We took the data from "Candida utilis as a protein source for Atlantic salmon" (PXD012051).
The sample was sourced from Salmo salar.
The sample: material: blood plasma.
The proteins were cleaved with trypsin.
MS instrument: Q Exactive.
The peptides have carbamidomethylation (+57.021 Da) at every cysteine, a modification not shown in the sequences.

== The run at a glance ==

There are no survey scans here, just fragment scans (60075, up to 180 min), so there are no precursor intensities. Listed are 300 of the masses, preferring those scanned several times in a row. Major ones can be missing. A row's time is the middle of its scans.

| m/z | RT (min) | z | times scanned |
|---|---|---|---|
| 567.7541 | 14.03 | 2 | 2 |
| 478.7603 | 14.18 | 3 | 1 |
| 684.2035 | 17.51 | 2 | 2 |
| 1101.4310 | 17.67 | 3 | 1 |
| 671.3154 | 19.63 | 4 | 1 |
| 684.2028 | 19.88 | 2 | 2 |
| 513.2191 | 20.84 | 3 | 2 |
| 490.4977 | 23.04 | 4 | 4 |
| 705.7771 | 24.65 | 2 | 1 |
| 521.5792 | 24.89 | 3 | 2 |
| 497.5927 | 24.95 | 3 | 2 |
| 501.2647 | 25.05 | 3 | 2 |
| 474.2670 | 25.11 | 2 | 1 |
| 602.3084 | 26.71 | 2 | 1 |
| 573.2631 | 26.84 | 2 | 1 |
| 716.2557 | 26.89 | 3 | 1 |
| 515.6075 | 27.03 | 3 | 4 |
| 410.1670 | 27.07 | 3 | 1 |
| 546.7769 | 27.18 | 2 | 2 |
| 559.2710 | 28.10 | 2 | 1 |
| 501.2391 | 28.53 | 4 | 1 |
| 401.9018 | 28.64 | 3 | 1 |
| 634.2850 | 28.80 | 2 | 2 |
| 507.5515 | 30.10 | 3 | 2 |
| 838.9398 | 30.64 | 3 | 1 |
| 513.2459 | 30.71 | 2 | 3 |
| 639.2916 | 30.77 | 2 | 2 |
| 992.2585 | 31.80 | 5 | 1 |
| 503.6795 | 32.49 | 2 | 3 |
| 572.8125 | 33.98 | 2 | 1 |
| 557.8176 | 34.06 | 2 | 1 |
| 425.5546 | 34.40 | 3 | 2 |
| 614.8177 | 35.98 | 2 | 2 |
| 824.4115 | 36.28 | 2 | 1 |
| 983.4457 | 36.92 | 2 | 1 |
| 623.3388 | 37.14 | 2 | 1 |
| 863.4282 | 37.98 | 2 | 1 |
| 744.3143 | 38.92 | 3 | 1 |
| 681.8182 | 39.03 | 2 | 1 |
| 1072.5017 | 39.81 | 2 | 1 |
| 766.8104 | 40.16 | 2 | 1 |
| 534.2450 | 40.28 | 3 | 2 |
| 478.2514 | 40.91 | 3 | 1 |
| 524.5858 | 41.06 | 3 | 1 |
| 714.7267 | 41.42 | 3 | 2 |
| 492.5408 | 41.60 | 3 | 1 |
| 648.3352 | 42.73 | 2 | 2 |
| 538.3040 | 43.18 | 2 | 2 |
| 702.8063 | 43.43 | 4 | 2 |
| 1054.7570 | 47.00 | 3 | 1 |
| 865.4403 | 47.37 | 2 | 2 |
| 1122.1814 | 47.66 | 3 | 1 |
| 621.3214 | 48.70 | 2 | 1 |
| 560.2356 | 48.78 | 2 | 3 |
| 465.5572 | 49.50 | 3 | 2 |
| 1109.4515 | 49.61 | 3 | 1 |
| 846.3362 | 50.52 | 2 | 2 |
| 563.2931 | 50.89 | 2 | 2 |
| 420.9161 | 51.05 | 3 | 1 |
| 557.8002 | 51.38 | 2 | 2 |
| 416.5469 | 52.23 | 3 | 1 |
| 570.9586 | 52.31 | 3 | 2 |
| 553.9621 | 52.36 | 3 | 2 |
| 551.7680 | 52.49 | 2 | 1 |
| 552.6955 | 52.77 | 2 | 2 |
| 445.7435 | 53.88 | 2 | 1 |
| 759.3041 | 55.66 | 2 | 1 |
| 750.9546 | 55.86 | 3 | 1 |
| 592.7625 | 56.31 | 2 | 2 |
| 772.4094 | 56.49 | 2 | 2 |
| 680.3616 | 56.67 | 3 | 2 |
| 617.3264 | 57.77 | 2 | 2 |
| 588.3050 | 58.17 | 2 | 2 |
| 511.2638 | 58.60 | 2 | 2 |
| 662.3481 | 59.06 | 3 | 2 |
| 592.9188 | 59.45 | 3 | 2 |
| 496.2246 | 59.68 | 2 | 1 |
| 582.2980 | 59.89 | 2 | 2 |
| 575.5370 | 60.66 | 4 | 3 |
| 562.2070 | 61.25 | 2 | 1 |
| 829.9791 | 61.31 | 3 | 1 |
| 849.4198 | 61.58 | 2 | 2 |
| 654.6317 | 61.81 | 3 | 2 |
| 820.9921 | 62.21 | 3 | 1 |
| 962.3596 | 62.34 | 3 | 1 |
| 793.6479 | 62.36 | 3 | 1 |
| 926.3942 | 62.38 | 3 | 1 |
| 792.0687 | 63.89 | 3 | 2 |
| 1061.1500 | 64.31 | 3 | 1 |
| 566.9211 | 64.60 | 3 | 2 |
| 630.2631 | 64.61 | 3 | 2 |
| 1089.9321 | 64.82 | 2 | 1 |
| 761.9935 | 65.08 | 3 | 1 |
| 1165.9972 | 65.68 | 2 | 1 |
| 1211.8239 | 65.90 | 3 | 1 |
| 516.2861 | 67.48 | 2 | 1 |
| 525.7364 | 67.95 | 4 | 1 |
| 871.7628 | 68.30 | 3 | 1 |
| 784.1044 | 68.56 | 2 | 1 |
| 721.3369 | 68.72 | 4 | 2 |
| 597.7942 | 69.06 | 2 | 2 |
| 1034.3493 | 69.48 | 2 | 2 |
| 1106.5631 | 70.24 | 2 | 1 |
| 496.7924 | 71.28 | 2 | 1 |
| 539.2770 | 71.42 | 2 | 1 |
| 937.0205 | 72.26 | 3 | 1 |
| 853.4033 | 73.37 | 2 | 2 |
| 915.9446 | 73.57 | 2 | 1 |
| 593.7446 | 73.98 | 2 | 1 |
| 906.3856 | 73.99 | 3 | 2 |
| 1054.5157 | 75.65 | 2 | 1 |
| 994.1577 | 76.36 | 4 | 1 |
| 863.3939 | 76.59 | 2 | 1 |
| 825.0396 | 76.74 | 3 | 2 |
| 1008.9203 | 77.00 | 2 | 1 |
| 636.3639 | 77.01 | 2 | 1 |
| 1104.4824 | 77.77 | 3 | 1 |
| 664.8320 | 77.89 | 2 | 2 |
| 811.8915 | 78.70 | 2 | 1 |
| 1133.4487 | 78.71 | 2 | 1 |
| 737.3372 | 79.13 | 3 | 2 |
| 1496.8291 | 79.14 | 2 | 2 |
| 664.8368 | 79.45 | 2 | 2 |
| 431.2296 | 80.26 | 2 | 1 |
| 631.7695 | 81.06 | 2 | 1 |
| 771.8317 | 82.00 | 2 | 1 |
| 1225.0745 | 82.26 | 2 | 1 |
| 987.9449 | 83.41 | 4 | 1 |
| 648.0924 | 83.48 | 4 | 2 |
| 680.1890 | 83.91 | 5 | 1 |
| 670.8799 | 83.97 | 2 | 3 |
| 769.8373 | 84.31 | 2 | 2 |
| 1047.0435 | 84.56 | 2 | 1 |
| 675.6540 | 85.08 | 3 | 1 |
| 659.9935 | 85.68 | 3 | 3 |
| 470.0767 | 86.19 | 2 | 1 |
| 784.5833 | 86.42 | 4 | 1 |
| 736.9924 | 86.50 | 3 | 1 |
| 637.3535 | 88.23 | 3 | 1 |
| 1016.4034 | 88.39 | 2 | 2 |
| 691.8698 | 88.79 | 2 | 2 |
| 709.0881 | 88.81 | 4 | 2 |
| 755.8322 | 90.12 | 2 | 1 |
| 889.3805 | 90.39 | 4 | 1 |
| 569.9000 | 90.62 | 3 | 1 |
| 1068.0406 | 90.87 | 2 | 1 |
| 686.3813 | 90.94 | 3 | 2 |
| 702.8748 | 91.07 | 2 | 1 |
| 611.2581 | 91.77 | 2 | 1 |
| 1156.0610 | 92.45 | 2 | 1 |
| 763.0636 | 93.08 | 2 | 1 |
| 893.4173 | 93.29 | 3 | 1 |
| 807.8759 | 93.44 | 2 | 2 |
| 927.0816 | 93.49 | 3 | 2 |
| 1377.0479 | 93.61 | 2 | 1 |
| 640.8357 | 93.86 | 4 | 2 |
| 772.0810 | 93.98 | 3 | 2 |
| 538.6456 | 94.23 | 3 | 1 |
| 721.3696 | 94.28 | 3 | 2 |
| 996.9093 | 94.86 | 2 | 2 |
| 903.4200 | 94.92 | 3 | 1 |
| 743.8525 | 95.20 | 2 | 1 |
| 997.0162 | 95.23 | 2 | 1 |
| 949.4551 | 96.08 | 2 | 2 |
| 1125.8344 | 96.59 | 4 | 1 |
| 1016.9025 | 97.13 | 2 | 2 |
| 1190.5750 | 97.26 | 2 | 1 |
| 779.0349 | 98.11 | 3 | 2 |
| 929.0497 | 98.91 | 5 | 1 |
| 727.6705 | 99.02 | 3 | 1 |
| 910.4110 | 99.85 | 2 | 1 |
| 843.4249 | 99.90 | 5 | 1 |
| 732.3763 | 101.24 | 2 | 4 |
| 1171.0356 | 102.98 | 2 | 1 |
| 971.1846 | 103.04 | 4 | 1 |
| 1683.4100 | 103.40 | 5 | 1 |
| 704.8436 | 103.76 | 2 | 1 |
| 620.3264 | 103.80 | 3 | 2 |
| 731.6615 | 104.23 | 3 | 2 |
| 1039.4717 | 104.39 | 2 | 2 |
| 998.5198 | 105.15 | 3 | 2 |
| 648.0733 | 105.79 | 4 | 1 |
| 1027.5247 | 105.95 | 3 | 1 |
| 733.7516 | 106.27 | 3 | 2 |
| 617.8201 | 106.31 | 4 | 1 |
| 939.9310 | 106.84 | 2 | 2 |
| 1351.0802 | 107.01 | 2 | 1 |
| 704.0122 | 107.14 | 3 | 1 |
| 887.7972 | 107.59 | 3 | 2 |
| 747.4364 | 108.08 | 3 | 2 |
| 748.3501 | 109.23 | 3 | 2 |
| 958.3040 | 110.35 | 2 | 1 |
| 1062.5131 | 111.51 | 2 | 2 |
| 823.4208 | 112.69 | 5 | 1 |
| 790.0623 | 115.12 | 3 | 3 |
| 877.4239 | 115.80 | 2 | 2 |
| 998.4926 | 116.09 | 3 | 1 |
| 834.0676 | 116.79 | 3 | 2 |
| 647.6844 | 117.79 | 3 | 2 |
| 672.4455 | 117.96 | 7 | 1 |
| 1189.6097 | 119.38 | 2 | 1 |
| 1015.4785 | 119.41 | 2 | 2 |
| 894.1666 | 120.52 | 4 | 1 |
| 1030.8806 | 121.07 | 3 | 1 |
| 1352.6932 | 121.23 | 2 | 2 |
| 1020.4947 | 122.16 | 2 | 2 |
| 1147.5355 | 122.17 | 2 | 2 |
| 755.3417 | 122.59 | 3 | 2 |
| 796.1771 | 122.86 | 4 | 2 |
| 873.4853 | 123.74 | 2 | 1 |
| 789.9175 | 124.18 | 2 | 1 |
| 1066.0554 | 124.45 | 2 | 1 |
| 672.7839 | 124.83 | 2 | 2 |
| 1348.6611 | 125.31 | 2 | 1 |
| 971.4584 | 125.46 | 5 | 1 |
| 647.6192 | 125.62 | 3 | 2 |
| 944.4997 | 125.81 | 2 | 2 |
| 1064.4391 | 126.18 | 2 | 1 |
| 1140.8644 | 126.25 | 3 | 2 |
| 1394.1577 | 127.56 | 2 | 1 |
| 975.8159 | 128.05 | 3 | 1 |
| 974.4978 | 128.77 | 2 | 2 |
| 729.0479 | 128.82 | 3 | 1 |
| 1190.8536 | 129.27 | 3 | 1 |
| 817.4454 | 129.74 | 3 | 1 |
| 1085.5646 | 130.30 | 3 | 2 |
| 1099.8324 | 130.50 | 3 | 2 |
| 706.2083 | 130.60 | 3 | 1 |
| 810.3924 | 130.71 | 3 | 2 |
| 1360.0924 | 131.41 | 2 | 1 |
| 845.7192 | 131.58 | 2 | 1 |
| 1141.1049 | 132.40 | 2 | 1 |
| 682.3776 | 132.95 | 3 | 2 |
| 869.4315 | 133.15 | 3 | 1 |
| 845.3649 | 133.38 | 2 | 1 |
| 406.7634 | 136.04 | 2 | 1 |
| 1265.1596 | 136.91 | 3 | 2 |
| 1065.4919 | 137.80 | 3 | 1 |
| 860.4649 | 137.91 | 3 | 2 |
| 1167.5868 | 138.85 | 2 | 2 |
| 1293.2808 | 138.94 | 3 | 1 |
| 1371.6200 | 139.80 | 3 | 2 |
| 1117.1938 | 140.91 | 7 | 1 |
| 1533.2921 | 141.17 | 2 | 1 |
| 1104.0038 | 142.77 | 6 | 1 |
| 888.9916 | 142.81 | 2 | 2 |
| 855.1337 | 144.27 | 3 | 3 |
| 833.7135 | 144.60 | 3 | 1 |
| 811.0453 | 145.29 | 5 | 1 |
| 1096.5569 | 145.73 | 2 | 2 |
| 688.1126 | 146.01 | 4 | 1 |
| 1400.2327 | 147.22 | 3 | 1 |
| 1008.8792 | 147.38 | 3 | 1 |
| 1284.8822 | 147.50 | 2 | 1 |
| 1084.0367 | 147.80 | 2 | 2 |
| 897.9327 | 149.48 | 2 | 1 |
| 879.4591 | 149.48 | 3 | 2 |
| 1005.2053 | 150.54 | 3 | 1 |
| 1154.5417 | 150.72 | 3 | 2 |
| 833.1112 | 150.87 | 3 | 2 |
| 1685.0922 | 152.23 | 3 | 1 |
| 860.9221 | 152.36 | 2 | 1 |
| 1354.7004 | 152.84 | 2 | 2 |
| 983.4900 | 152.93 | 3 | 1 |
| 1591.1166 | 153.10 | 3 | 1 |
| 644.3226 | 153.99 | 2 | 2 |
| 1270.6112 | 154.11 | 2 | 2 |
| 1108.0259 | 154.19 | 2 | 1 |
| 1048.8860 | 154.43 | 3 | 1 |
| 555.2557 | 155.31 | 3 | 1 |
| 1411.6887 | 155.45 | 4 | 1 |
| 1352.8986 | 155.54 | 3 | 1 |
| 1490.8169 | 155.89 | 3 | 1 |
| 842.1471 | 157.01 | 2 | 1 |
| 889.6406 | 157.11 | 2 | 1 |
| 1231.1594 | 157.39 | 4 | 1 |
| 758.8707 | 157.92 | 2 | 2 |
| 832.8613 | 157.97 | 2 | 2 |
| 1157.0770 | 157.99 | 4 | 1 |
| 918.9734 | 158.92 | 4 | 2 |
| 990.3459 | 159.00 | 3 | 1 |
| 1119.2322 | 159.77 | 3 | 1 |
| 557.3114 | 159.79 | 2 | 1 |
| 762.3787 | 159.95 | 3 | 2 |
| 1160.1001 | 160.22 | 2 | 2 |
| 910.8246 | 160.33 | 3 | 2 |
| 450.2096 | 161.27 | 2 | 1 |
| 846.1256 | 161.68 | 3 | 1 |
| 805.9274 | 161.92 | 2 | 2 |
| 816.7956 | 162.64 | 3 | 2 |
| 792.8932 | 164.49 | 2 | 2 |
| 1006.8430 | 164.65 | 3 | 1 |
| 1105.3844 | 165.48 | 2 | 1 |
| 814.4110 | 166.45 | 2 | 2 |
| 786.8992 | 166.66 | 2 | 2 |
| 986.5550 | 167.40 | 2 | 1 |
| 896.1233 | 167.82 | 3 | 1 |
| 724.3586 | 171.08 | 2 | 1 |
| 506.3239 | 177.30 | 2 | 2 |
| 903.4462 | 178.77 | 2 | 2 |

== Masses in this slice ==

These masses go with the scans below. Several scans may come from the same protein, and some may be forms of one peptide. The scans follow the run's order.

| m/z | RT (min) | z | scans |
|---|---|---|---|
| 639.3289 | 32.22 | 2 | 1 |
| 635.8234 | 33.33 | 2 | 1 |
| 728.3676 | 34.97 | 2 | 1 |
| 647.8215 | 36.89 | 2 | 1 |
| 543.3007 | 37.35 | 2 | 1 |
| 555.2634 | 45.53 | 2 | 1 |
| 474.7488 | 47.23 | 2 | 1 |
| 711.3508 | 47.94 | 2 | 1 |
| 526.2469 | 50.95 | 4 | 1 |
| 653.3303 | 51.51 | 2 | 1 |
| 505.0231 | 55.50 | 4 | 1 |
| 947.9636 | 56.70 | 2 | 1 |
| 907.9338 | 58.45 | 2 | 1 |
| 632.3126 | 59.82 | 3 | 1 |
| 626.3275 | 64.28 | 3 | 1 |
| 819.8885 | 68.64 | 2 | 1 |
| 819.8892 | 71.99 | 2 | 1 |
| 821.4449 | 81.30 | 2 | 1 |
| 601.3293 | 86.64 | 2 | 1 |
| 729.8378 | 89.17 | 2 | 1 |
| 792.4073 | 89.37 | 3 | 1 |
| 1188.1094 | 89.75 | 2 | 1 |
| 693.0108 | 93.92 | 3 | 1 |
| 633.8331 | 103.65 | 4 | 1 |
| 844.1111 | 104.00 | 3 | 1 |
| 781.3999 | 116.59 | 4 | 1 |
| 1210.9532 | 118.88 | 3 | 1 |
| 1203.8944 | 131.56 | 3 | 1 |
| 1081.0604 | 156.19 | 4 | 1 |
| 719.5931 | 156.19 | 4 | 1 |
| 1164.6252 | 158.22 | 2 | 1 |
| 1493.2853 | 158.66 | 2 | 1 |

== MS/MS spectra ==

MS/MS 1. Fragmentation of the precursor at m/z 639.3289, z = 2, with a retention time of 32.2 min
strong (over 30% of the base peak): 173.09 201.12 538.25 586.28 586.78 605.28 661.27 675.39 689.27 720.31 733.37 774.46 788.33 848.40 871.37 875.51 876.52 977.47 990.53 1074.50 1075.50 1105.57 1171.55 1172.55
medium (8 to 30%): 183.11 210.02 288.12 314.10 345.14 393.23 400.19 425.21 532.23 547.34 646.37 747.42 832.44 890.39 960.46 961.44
Annotation:
y4 547.34
y5 675.39
y6 774.46
y7 875.51
y8 990.53
y9 1105.57
b2 173.09
b3 288.12
y7 M+1 876.52
Suggested sequence: TADDTVQMIRK
Certainty: 99%
From: Apolipoprotein A-IV (APOA4, B5X8U6)

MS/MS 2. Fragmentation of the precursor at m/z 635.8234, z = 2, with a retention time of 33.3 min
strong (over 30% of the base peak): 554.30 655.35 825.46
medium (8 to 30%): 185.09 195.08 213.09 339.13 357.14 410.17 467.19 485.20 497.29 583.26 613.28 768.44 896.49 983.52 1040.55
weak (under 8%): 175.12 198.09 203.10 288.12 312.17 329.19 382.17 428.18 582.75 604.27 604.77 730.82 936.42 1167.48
Annotation:
y1 175.12
y3 329.19
y5 497.29
y6 554.30
y7 655.35
y8 768.44
y9 825.46
y10 896.49
y11 983.52
y12 1040.55
b3 288.12
y3-17 312.17
b2-18 213.09
b4-18 357.14
b5-18 428.18
b6-18 485.20
a2 203.10
Suggested sequence: ETGSAGITGPAGPR
Certainty: 99%
From: Collagen alpha-2(I) chain isoform X1 (LOC106588939, A0A1S3Q205)

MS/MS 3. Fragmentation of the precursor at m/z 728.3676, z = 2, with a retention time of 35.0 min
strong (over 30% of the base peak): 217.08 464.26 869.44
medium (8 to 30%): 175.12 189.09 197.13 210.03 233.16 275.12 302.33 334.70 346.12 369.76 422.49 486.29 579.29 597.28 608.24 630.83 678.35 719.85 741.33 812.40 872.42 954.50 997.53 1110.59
Annotation:
y7 812.40
y8 869.44
y9 997.53
y10 1110.59
b2 217.08
b3 346.12
a2 189.09
p-17^2+ 719.85
Suggested sequence: SEELKGSLEQSVK plus a sodium ion in place of a proton (+21.982 Da), site not determined
Certainty: 40%
From: Apolipoprotein A-IV (APOA4, B5X8U6), if the peptide is right

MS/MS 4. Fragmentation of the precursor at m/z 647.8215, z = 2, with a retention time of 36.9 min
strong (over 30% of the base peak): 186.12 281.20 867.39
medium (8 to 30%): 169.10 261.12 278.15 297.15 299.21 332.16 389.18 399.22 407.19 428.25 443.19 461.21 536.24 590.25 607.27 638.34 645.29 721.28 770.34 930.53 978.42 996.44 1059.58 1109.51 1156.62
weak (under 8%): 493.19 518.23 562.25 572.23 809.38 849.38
Annotation:
y2 278.15
y3 407.19
y4 536.24
y5 607.27
y6 770.34
y7 867.39
y8 996.44
y9 1109.51
b2 186.12
b3 299.21
b4 428.25
y2-17 261.12
y3-18 389.18
y4-18 518.23
y5-17 590.25
y7-18 849.38
y8-18 978.42
b2-17 169.10
b3-18 281.20
internal-PYA 332.16
internal-EPYA 461.21
internal-YAEE 493.19
internal-PYAEEM 721.28
Suggested sequence: GKLEPYAEEMK
Certainty: 99%
From: a variant or close relative of Apolipoprotein A-IV (APOA4, B5X8U6)

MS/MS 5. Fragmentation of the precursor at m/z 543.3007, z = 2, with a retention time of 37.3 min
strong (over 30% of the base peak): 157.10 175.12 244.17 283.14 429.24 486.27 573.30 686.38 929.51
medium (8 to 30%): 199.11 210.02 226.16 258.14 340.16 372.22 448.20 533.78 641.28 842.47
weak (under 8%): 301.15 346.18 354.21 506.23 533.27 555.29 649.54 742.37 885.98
Annotation:
y4 429.24
y5 486.27
y6 573.30
y7 686.38
y9 842.47
y10 929.51
b2 157.10
b4 301.15
y2-17 258.14
y6-18 555.29
b4-18 283.14
internal-GPGQ 340.16
Suggested sequence: GVSGVLSGPGQK
Certainty: 99%
From: Complement C1q subcomponent subunit C (c1qc, A0ABM3CI90)

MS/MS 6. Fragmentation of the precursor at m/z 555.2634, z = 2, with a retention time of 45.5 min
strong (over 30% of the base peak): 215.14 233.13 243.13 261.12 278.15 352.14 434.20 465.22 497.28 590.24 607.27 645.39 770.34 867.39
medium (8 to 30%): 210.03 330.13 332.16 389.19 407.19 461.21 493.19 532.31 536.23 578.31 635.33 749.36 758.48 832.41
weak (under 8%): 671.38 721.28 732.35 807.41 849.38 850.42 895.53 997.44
Against scan 4, the neutral mass is about 185.12 Da lighter. The peaks in common include scan 4's y2, y3, y4, y5, y6 and y7. Moved by the same mass: scan 4's b4 to 243.13 (b2 here).
Annotation:
y2 278.15
y3 407.19
y4 536.23
y5 607.27
y6 770.34
y7 867.39
y7^2+ 434.20
b2 243.13
y2-17 261.12
y3-18 389.19
y5-17 590.24
y7-18 849.38
a2 215.14
internal-AEE 330.13
internal-PYA 332.16
internal-YAEE 493.19
internal-PYAEEM 721.28
Suggested sequence: LEPYAEEMK
Certainty: 99%
From: a variant or close relative of Apolipoprotein A-IV (APOA4, B5X8U6)

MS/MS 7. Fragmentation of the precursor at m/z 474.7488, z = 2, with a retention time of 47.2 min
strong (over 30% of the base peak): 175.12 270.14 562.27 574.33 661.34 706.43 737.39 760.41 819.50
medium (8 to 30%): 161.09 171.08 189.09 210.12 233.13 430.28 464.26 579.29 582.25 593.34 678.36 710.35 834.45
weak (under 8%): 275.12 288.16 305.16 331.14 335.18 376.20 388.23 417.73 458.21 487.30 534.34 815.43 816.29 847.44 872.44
Annotation:
y1 175.12
y5 562.27
y6 661.34
y7 760.41
y8 847.44
b2 189.09
b3 288.16
y4-17 458.21
b2-18 171.08
b3-18 270.14
a2 161.09
internal-SGW 331.14
Suggested sequence: TSVVSGWGR
Certainty: 99%
From: Coagulation factor VII (LOC106574661, A0A1S3MTM9)

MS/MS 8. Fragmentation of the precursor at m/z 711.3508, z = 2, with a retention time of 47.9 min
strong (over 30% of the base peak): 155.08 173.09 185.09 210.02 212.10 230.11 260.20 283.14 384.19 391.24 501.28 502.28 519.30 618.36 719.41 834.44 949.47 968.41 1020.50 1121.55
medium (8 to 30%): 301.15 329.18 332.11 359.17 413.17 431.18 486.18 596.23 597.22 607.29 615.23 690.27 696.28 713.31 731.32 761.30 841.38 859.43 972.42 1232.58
Annotation:
y2 260.20
y3 391.24
y4 519.30
y5 618.36
y6 719.41
y7 834.44
y8 949.47
y9 1020.50
y10 1121.55
b2 173.09
b3 301.15
y4-18 501.28
y11-17 1232.58
b2-18 155.08
b3-18 283.14
b4-18 384.19
internal-TQ-18 212.10
internal-TQ 230.11
internal-TVQ 329.18
internal-DDT 332.11
internal-VQM 359.17
internal-DDTV 431.18
Suggested sequence: ATQTADDTVQMIK
Certainty: 99%
From: a variant or close relative of Apolipoprotein A-IV (APOA4, B5X8U6)

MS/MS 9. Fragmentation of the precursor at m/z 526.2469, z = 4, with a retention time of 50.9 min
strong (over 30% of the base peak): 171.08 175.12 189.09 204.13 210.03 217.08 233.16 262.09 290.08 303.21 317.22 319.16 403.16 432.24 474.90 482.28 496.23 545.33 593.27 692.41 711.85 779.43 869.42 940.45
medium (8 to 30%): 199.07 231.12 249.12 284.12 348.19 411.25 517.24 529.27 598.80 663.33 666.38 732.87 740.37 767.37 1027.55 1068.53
Annotation:
y1 175.12
y3 411.25
y4 482.28
y6 740.37
y7 869.42
y8 940.45
y9 1068.53
y11^2+ 598.80
y13^2+ 711.85
y13^3+ 474.90
b2 290.08
b3 403.16
y14-18^2+ 767.37
a2 262.09
internal-PEG 284.12
Suggested sequence: CEIFEPEGAKAEEEAHVR picked at isotope +1
Certainty: 99%
From: Fetuin-B isoform X1 (si:ch211-284e20.8, A0A1S3KKG9)

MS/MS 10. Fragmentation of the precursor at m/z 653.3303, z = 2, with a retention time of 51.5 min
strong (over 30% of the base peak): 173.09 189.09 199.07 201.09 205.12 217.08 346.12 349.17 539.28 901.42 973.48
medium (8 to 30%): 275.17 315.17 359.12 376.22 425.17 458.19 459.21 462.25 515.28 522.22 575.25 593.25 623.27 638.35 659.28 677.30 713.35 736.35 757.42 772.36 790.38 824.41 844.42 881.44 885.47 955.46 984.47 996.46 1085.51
Annotation:
y2 205.12
b2 217.08
b3 346.12
b4 459.21
b9 973.48
y3-18 315.17
b2-18 199.07
b7-18 713.35
b9-18 955.46
a2 189.09
Suggested sequence: SEELKGSLEQSV
Certainty: 85%
From: Apolipoprotein A-IV (APOA4, B5X8U6)

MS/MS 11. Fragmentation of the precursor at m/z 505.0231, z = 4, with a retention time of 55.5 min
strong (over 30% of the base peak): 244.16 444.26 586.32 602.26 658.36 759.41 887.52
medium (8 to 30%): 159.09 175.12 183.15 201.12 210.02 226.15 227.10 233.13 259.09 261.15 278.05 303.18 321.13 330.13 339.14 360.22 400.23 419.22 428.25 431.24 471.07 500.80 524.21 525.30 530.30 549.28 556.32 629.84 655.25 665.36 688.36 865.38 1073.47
Annotation:
y1 175.12
y2 303.18
y3 431.24
y4 530.30
y5 658.36
y7^2+ 444.26
y8^2+ 500.80
y11^2+ 665.36
b4 428.25
b5 525.30
b6 688.36
b7 759.41
b11^2+ 629.84
y9-18^2+ 556.32
internal-EP 227.10
internal-EE 259.09
internal-AEE 330.13
Suggested sequence: GKLEPYAEEIKTQVQQR
Certainty: 99%
From: Apolipoprotein A-IV (APOA4, B5X8U6)
Likely also present: SNHPIMVDGHDVMPEVNK (4+, m/z 505.49): y2 261.15, b3 339.14, y3 360.22, b5 549.28, y5 586.32

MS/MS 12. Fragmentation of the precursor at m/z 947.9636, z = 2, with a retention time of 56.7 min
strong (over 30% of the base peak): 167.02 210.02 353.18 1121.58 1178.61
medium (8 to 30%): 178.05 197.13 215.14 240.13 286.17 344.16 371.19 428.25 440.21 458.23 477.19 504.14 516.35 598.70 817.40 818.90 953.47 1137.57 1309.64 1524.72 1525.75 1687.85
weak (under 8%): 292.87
Annotation:
y4 516.35
y9 1121.58
y10 1178.61
y11 1309.64
y13 1524.72
b3 371.19
b4 458.23
b3-18 353.18
b4-18 440.21
a2 215.14
internal-QSQ 344.16
Suggested sequence: ELQSQMGPYTDELKQK
Certainty: 90%
From: a variant or close relative of Apolipoprotein A-IV (APOA4, B5X8U6)

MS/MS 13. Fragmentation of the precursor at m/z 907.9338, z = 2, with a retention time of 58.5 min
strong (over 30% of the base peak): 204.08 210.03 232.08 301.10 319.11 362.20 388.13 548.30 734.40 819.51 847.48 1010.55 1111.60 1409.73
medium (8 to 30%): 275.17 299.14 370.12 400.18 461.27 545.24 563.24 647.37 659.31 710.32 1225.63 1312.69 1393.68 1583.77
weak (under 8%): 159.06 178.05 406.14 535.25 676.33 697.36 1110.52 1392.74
Annotation:
y2 275.17
y3 362.20
y4 461.27
y5 548.30
y6 647.37
y7 734.40
y8 847.48
y9 1010.55
y10 1111.60
y13 1409.73
b2 232.08
b3 319.11
b4 406.14
b3-18 301.10
b4-18 388.13
a2 204.08
internal-PSN 299.14
internal-PSNT 400.18
internal-PSNTY 563.24
internal-PSNTYL 676.33
Suggested sequence: CASSPSNTYLSVSVSQK
Certainty: 75%

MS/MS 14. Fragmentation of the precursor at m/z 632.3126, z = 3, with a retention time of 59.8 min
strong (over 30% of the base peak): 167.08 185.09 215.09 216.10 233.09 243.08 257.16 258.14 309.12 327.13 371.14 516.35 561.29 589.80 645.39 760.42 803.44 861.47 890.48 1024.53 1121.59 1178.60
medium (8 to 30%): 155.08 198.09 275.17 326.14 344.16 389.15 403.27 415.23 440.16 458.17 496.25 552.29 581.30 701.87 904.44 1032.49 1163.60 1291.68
Annotation:
y2 275.17
y3 403.27
y4 516.35
y5 645.39
y6 760.42
y7 861.47
y8 1024.53
y9 1121.59
y9^2+ 561.29
y10 1178.60
y10^2+ 589.80
y11 1291.68
b3 389.15
y2-18 257.16
y2-17 258.14
y9-18^2+ 552.29
y12-17^2+ 701.87
b2-18 243.08
b3-18 371.14
b4-18 458.17
a2 233.09
internal-GP 155.08
internal-QS-18 198.09
internal-QS 216.10
internal-QSQ-18 326.14
internal-QSQ 344.16
Suggested sequence: EMQSQLGPYTDELKQK
Certainty: 99%
From: Apolipoprotein A-IV (APOA4, B5X8U6)

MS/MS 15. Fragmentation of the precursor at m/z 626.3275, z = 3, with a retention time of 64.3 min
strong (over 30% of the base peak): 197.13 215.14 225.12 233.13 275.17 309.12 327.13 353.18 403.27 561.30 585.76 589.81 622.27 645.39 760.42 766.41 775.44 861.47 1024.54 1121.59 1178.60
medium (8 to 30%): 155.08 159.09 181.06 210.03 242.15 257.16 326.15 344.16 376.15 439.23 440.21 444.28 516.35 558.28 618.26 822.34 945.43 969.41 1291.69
Annotation:
y2 275.17
y3 403.27
y4 516.35
y5 645.39
y6 760.42
y7 861.47
y8 1024.54
y9 1121.59
y9^2+ 561.30
y10 1178.60
y10^2+ 589.81
y11 1291.69
y2-18 257.16
b2-18 225.12
b3-18 353.18
b4-18 440.21
a2 215.14
internal-GP 155.08
internal-LQ 242.15
internal-QSQ-18 326.15
internal-QSQ 344.16
Suggested sequence: ELQSQLGPYTDELKQK
Certainty: 99%
From: a variant or close relative of Apolipoprotein A-IV (APOA4, B5X8U6)

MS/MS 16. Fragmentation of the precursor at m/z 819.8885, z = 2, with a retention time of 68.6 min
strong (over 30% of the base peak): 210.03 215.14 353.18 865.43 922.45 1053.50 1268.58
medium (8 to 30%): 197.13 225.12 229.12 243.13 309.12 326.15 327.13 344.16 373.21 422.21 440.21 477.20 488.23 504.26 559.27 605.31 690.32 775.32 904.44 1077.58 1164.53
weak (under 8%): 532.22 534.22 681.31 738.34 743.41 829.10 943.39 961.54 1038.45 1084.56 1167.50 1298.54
Relative to scan 12, this peptide measures about 256.15 Da lighter. Shifted by that mass: that scan's y9 to 865.43 (y7 here), y10 to 922.45 (y8 here), y11 to 1053.50 (y9 here), y13 to 1268.58 (y11 here).
Annotation:
y4 504.26
y5 605.31
y7 865.43
y8 922.45
y9 1053.50
y11 1268.58
b2 243.13
y8-18 904.44
y10-17 1164.53
b2-18 225.12
b3-18 353.18
b4-18 440.21
a2 215.14
internal-QSQ-18 326.15
internal-QSQ 344.16
internal-PYTD 477.20
Suggested sequence: ELQSQMGPYTDELK
Certainty: 99%
From: a variant or close relative of Apolipoprotein A-IV (APOA4, B5X8U6)

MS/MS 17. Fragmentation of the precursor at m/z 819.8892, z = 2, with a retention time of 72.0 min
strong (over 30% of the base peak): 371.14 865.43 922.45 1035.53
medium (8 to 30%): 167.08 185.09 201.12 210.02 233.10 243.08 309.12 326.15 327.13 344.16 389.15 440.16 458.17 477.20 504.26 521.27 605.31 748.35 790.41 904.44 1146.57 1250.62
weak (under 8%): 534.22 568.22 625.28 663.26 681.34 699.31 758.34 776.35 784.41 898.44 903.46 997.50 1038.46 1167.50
Compared with scan 14, the neutral mass is about 256.15 Da lighter. The peaks in common include scan 14's b3. Shifted by that mass: that scan's y6 to 504.26 (y4 here), y7 to 605.31 (y5 here), y9 to 865.43 (y7 here), y10 to 922.45 (y8 here), y11 to 1035.53 (y9 here).
Annotation:
y4 504.26
y5 605.31
y7 865.43
y8 922.45
y9 1035.53
y11 1250.62
b3 389.15
y8-18 904.44
y10-17 1146.57
y12-17^2+ 681.34
b2-18 243.08
b3-18 371.14
b4-18 458.17
b6-18 699.31
a2 233.10
internal-QSQ-18 326.15
internal-QSQ 344.16
internal-PYTD 477.20
Suggested sequence: EMQSQLGPYTDELK
Certainty: 90%
From: Apolipoprotein A-IV (APOA4, B5X8U6)

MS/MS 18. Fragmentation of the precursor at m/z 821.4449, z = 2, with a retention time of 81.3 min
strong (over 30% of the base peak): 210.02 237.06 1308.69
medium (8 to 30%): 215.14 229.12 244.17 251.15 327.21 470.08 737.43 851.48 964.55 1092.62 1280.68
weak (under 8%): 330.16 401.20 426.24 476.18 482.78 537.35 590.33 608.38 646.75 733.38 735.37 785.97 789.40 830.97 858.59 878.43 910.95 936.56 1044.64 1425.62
Annotation:
b3 327.21
b5 537.35
b7 737.43
b8 851.48
b8^2+ 426.24
b9 964.55
b9^2+ 482.78
b10 1092.62
b11^2+ 590.33
b12 1308.69
a9 936.56
Suggested sequence: RVAPLAENLQSELTT
Certainty: 99%
From: a variant or close relative of Apolipoprotein A-IV (APOA4, B5X8U6)

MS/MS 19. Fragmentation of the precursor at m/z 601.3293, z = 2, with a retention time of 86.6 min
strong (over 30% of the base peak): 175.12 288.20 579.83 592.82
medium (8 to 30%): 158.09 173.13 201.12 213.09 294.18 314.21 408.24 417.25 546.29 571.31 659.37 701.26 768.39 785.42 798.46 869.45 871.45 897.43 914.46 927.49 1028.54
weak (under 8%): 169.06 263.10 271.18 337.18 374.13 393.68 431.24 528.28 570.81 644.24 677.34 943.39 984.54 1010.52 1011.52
Annotation:
y1 175.12
y2 288.20
y3 417.25
y4 546.29
y5 659.37
b7 785.42
b8 914.46
y1-17 158.09
y2-17 271.18
y4-18 528.28
b7-17 768.39
b8-17 897.43
b9-17 1010.52
p-17^2+ 592.82
internal-SL-28 173.13
internal-SL 201.12
internal-SLL 314.21
Suggested sequence: RAN(+0.98)SLLEELR
Certainty: 65%
Other candidates: LEREKEEIR - 25%
From: Coagulation factor VII (LOC106574661, A0A1S3MTM9), if the peptide is right

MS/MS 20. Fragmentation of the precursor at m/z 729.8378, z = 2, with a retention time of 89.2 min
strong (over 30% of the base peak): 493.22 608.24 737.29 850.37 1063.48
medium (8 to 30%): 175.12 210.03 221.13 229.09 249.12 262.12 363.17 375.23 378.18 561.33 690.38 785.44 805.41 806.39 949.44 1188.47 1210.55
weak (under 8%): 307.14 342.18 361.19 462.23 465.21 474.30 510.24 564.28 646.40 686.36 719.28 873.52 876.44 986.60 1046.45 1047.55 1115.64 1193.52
Annotation:
y1 175.12
y4 493.22
y5 608.24
y6 737.29
y7 850.37
y8 949.44
y9 1063.48
y10 1210.55
b2 249.12
b4 510.24
y6-18 719.28
y9-17 1046.45
y10-17 1193.52
b3-18 378.18
a2 221.13
internal-FN 262.12
internal-FNV 361.19
internal-TFN 363.17
internal-TFNV 462.23
Suggested sequence: FTFNVLEDGCTR
Certainty: 99%
From: Collagen alpha-2(I) chain isoform X1 (LOC106588939, A0A1S3Q205)

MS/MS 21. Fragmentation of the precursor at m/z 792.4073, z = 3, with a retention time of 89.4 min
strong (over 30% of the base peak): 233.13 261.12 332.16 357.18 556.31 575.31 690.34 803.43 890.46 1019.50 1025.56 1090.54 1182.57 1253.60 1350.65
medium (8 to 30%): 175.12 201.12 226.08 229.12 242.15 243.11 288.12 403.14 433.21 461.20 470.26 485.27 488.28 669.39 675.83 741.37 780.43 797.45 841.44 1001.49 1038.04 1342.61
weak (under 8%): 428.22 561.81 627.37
Annotation:
y1 175.12
y4 488.28
y5 575.31
y6 690.34
y7 803.43
y8 890.46
y9 1019.50
y10 1090.54
y11 1253.60
y12 1350.65
y12^2+ 675.83
b2 229.12
b3 357.18
b4 470.26
b7 841.44
b9 1025.56
b10^2+ 561.81
y9-18 1001.49
a2 201.12
internal-PY-28 233.13
internal-QL 242.15
internal-PY 261.12
internal-AES 288.12
internal-APY 332.16
internal-QDLA 428.22
internal-PYAE 461.20
internal-LKQD 485.27
Suggested sequence: VEQLKQDLAPYAESLDSEALR
Certainty: 99%
From: Apolipoprotein A-IV (APOA4, B5X8U6)

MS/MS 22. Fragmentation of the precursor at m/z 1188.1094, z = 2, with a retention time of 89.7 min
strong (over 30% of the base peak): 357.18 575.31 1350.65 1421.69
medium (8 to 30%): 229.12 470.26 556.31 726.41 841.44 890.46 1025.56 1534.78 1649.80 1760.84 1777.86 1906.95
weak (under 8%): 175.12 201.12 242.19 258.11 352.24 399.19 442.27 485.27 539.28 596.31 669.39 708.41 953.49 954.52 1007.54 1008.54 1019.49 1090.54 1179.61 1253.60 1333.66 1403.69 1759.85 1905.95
The same neutral mass as scan 21, at another charge and at about the same time. Recurring here: scan 21's b9, y1, y5, y8, y9, y10, y11 and y12.
Annotation:
y1 175.12
y5 575.31
y8 890.46
y9 1019.49
y10 1090.54
y11 1253.60
y12 1350.65
y13 1421.69
y14 1534.78
y15 1649.80
y16 1777.86
y17 1905.95
y17^2+ 953.49
b2 229.12
b3 357.18
b4 470.26
b6 726.41
b7 841.44
b8 954.52
b9 1025.56
y13-18 1403.69
y16-18 1759.85
y16-17 1760.84
b6-18 708.41
b9-18 1007.54
b9-17 1008.54
a2 201.12
a4 442.27
internal-LK 242.19
internal-EQ 258.11
internal-LKQD 485.27
y17 M+1 1906.95
Suggested sequence: VEQLKQDLAPYAESLDSEALR
Certainty: 99%
From: Apolipoprotein A-IV (APOA4, B5X8U6)

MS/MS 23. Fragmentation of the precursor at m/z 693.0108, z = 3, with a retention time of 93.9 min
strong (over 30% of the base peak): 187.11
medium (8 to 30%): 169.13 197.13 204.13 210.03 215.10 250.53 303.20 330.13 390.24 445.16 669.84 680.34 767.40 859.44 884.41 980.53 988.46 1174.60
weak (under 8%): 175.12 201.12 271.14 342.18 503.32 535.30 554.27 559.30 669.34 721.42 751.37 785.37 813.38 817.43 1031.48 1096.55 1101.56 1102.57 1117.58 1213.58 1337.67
Annotation:
y2 204.13
y3 303.20
y4 390.24
y5 503.32
y7 721.42
y10 1117.58
y10^2+ 559.30
y11 1174.60
y12 1337.67
y12^2+ 669.34
y14^2+ 767.40
b2 215.10
b3 330.13
b4 445.16
a2 187.11
internal-VP-28 169.13
internal-VP 197.13
internal-IS 201.12
internal-PVYGH 554.27
y12^2+ M+1 669.84
Suggested sequence: DVDDVPVYGHCVAFISVGK
Certainty: 90%
From: Fetuin-B isoform X1 (si:ch211-284e20.8, A0A1S3KKG9)

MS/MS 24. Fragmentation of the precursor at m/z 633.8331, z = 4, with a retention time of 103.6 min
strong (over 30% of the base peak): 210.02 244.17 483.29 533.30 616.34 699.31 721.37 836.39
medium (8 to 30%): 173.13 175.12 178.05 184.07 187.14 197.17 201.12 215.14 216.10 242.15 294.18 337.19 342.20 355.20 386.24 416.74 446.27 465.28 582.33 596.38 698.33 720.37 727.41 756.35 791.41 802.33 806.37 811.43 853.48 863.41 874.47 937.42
Annotation:
y4 386.24
y5 483.29
y5^2+ 242.15
y6 596.38
y8 853.48
b2 215.14
y2-17 201.12
y11-18^2+ 582.33
b7-18 698.33
a2 187.14
internal-PPAA 337.19
Suggested sequence: ITESADVASQYAISLQEQLPPAAK picked at isotope +2
Certainty: 30%
Other candidates: ITESADVASQYAISIQEQLPPAAK picked at isotope +2 - 30%
From: Apolipoprotein A-IV (APOA4, B5X8U6), if the peptide is right

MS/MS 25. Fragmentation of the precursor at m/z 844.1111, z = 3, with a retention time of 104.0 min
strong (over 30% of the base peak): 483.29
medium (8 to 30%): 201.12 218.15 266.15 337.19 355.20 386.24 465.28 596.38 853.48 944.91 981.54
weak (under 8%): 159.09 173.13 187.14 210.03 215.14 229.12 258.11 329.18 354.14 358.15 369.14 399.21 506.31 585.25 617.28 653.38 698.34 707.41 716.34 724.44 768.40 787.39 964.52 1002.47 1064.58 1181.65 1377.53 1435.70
Annotation:
y2 218.15
y4 386.24
y5 483.29
y6 596.38
y7 724.44
y8 853.48
y9 981.54
y11 1181.65
b2 215.14
b6 617.28
b7 716.34
b8 787.39
b10 1002.47
y2-17 201.12
y7-17 707.41
y9-17 964.52
b7-18 698.34
a2 187.14
internal-QE 258.11
internal-PPA 266.15
internal-SLQ 329.18
internal-PPAA 337.19
Suggested sequence: ITESADVASQYAISLQEQLPPAAK
Certainty: 45%
Other candidates: ITESADVASQYAISIQEQLPPAAK - 45%
From: Apolipoprotein A-IV (APOA4, B5X8U6)

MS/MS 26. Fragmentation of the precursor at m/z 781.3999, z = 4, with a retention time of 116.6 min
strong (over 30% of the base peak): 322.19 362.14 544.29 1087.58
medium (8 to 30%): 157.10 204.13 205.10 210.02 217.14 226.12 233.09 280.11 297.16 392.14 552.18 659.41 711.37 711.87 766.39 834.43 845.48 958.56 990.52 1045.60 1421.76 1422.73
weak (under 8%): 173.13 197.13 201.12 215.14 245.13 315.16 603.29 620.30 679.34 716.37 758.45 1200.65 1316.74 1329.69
Annotation:
y9 990.52
y10 1087.58
y10^2+ 544.29
y11 1200.65
b2 215.14
b2-18 197.13
internal-AKD 315.16
Suggested sequence: ITESADVASQYAVSLQEQLPPAAKDLM(+15.99)TK picked at isotope +2
Certainty: 50%
From: a variant or close relative of Apolipoprotein A-IV (APOA4, B5X8U6), if the peptide is right

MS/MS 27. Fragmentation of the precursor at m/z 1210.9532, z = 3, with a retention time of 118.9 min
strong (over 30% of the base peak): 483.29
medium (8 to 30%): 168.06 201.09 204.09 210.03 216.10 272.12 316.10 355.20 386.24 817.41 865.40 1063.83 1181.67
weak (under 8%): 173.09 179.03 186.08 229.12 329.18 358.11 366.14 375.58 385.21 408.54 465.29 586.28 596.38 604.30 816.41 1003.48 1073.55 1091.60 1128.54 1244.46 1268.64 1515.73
Annotation:
y4 386.24
y5 483.29
y6 596.38
y11 1181.67
b2 216.10
b3 329.18
b16^2+ 865.40
Suggested sequence: SQLGQDVNDRITESADVASQYAVSLQEQLPPAAK picked at isotope +2
Certainty: 55%
From: a variant or close relative of Apolipoprotein A-IV (APOA4, B5X8U6), if the peptide is right

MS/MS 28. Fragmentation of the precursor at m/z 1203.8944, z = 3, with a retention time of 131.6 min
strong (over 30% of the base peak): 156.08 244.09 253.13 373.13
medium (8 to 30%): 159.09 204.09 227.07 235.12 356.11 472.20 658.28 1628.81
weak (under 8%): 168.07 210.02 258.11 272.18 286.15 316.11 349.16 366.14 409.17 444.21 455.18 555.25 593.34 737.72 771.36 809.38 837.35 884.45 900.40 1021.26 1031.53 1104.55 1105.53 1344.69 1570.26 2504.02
Annotation:
y1 156.08
y2 253.13
y5 593.34
y8 884.45
y9 1031.53
y15 1628.81
b2 244.09
b3 373.13
b4 472.20
b5 658.28
b6 771.36
b7 900.40
y2-18 235.12
y3-18 349.16
b2-17 227.07
b3-17 356.11
b4-17 455.18
a4 444.21
internal-QE 258.11
internal-VW 286.15
W immonium 159.09
Suggested sequence: DQEVWLETNDYNGMTGKPEGNSLFSGFLLNPH
Certainty: 90%
From: Complement C1q subcomponent subunit C (c1qc, A0ABM3CI90)

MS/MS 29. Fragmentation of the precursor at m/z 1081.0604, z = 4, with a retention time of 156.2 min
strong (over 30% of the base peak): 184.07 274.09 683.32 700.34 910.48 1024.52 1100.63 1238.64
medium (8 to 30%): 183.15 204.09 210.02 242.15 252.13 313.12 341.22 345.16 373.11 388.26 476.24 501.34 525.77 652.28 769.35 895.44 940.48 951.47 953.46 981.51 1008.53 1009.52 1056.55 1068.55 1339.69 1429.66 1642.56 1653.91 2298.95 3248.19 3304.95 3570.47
Annotation:
y3 388.26
y4 501.34
y10 1100.63
y15 1653.91
b3 345.16
b6 700.34
b10 1068.55
b6-17 683.32
b9-18 951.47
internal-VQL 341.22
internal-CPD 373.11
Suggested sequence: CAIQQVPATVIVDTCPDCPTVVQLDDPIIAETANLILQK picked at isotope +2
Certainty: 60%
From: Fetuin-B isoform X1 (si:ch211-284e20.8, A0A1S3KKG9), if the peptide is right

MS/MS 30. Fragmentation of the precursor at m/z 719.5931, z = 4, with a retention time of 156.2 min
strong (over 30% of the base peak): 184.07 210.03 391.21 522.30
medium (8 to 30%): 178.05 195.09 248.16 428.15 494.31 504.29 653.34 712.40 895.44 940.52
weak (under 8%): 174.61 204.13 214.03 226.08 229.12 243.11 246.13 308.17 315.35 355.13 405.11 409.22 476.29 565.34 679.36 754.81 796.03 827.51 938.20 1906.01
Annotation:
y2 248.16
y5 565.34
y6 712.40
y8 940.52
y11^2+ 653.34
b2 195.09
b3 308.17
b4 409.22
b5 522.30
b4-18 391.21
b5-18 504.29
internal-ID 229.12
internal-NQ 243.11
Suggested sequence: HGITIM(+15.99)NQIDDCVGHLDDLFGFLTK
Certainty: 70%
Other candidates: HGITIMNQIDDCVGH(+15.99)LDDLFGFLTK - 20%
From: Hemoglobin subunit alpha-4 (HBA4, C0H789) (or a close relative)

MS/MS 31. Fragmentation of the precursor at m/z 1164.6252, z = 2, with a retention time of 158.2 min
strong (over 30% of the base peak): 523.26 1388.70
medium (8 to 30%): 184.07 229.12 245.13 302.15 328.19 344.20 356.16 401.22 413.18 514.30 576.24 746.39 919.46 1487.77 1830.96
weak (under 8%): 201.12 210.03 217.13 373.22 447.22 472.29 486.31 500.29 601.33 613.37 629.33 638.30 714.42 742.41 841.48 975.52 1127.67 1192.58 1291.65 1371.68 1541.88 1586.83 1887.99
Annotation:
y5 523.26
y9 919.46
y11 1192.58
y12 1291.65
y13 1388.70
y14 1487.77
y15 1586.83
y17 1830.96
y18 1887.99
b2 229.12
b3 328.19
b7 742.41
b8 841.48
y13-17 1371.68
a2 201.12
a7 714.42
internal-PF-28 217.13
internal-PF 245.13
internal-GPF 302.15
internal-PFV 344.20
internal-GPFV 401.22
Suggested sequence: EVVLGPFVVPVCLPALDGSFGR
Certainty: 98%
From: Coagulation factor VII (LOC106574661, A0A1S3MTM9)

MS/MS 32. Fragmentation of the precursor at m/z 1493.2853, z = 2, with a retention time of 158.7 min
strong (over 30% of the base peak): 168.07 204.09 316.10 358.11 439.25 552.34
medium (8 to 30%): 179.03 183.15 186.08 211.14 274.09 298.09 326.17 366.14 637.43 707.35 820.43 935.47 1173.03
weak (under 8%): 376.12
Annotation:
y6 707.35
y7 820.43
y8 935.47
b2 211.14
b5 552.34
a2 183.15
internal-PLD 326.17
internal-PILD 439.25
Suggested sequence: LPILDIAPLDIGGADQEFGLDIGPVCFK picked at isotope +2
Certainty: 60%
From: Collagen alpha-2(I) chain isoform X1 (LOC106588939, A0A1S3Q205), if the peptide is right

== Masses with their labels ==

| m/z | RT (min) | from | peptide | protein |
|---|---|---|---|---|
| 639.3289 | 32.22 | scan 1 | TADDTVQMIRK | APOA4 |
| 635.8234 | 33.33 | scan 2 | ETGSAGITGPAGPR | Collagen alpha-2(I) chain isoform X1 (A0A1S3Q205) |
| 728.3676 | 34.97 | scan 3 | SEELKGSLEQSVK, carrying a sodium ion in place of a proton (+21.982 Da) at an undetermined site (only a guess) | APOA4, if the peptide is right |
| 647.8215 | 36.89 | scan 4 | GKLEPYAEEMK | a variant or close relative of APOA4 |
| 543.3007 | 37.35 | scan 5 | GVSGVLSGPGQK | c1qc |
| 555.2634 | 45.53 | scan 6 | LEPYAEEMK | a variant or close relative of APOA4 |
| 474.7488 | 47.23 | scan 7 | TSVVSGWGR | Coagulation factor VII (A0A1S3MTM9) |
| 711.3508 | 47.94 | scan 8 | ATQTADDTVQMIK | a variant or close relative of APOA4 |
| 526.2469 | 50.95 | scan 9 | CEIFEPEGAKAEEEAHVR picked at isotope +1 | si:ch211-284e20.8 |
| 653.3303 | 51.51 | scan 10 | SEELKGSLEQSV | APOA4 |
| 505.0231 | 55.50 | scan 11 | GKLEPYAEEIKTQVQQR | APOA4 |
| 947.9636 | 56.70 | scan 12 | ELQSQMGPYTDELKQK | a variant or close relative of APOA4 |
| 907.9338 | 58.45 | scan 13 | CASSPSNTYLSVSVSQK (uncertain) | - |
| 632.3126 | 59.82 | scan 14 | EMQSQLGPYTDELKQK | APOA4 |
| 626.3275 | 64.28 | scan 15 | ELQSQLGPYTDELKQK | a variant or close relative of APOA4 |
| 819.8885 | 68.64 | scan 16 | ELQSQMGPYTDELK | a variant or close relative of APOA4 |
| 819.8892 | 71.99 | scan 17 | EMQSQLGPYTDELK | APOA4 |
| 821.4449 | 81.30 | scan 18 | RVAPLAENLQSELTT | a variant or close relative of APOA4 |
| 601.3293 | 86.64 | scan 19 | RAN(+0.98)SLLEELR (uncertain) | Coagulation factor VII (A0A1S3MTM9), if the peptide is right |
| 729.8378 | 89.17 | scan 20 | FTFNVLEDGCTR | Collagen alpha-2(I) chain isoform X1 (A0A1S3Q205) |
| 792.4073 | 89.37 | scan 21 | VEQLKQDLAPYAESLDSEALR | APOA4 |
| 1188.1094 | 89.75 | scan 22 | VEQLKQDLAPYAESLDSEALR | APOA4 |
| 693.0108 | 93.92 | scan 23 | DVDDVPVYGHCVAFISVGK | si:ch211-284e20.8 |
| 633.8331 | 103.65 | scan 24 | ITESADVASQYAISLQEQLPPAAK picked at isotope +2 (only a guess) | APOA4, if the peptide is right |
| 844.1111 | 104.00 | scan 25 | ITESADVASQYAISLQEQLPPAAK (I or L uncertain) | APOA4 |
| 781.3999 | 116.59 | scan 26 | ITESADVASQYAVSLQEQLPPAAKDLM(+15.99)TK picked at isotope +2 (uncertain) | a variant or close relative of APOA4, if the peptide is right |
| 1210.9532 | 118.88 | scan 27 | SQLGQDVNDRITESADVASQYAVSLQEQLPPAAK picked at isotope +2 (uncertain) | a variant or close relative of APOA4, if the peptide is right |
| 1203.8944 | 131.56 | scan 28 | DQEVWLETNDYNGMTGKPEGNSLFSGFLLNPH | c1qc |
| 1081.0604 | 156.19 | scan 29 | CAIQQVPATVIVDTCPDCPTVVQLDDPIIAETANLILQK picked at isotope +2 (uncertain) | si:ch211-284e20.8, if the peptide is right |
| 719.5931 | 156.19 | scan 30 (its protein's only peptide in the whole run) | HGITIM(+15.99)NQIDDCVGHLDDLFGFLTK (site uncertain) | HBA4 (or a close relative) (rests on one peptide) |
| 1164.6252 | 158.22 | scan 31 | EVVLGPFVVPVCLPALDGSFGR | Coagulation factor VII (A0A1S3MTM9) |
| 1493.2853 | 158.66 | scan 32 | LPILDIAPLDIGGADQEFGLDIGPVCFK picked at isotope +2 (uncertain) | Collagen alpha-2(I) chain isoform X1 (A0A1S3Q205), if the peptide is right |

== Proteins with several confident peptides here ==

- Scans 1, 4, 6, 8, 10, 11, 12, 14, 15, 16, 17, 18, 21, 22 and 25: 14 peptides of Apolipoprotein A-IV (APOA4, B5X8U6) or of its close relatives. Scans 3, 24, 26 and 27 may belong here too.
- Scans 2 and 20: 2 peptides of Collagen alpha-2(I) chain isoform X1 (LOC106588939, A0A1S3Q205). These scans cover residues 1034-1047 and 1298-1309 of its 1356 residues. Scan 32 may belong here too.
- Scans 5 and 28: 2 peptides of Complement C1q subcomponent subunit C (c1qc, A0ABM3CI90). These scans cover residues 53-64 and 211-242 of its 242 residues.
- Scans 7 and 31: 2 peptides of Coagulation factor VII (LOC106574661, A0A1S3MTM9). These scans cover residues 299-320 and 327-335 of its 437 residues. Scan 19 may belong here too.
- Scans 9 and 23: 2 peptides of Fetuin-B isoform X1 (si:ch211-284e20.8, A0A1S3KKG9). These scans cover residues 99-117 and 264-281 of its 362 residues. Scan 29 may belong here too.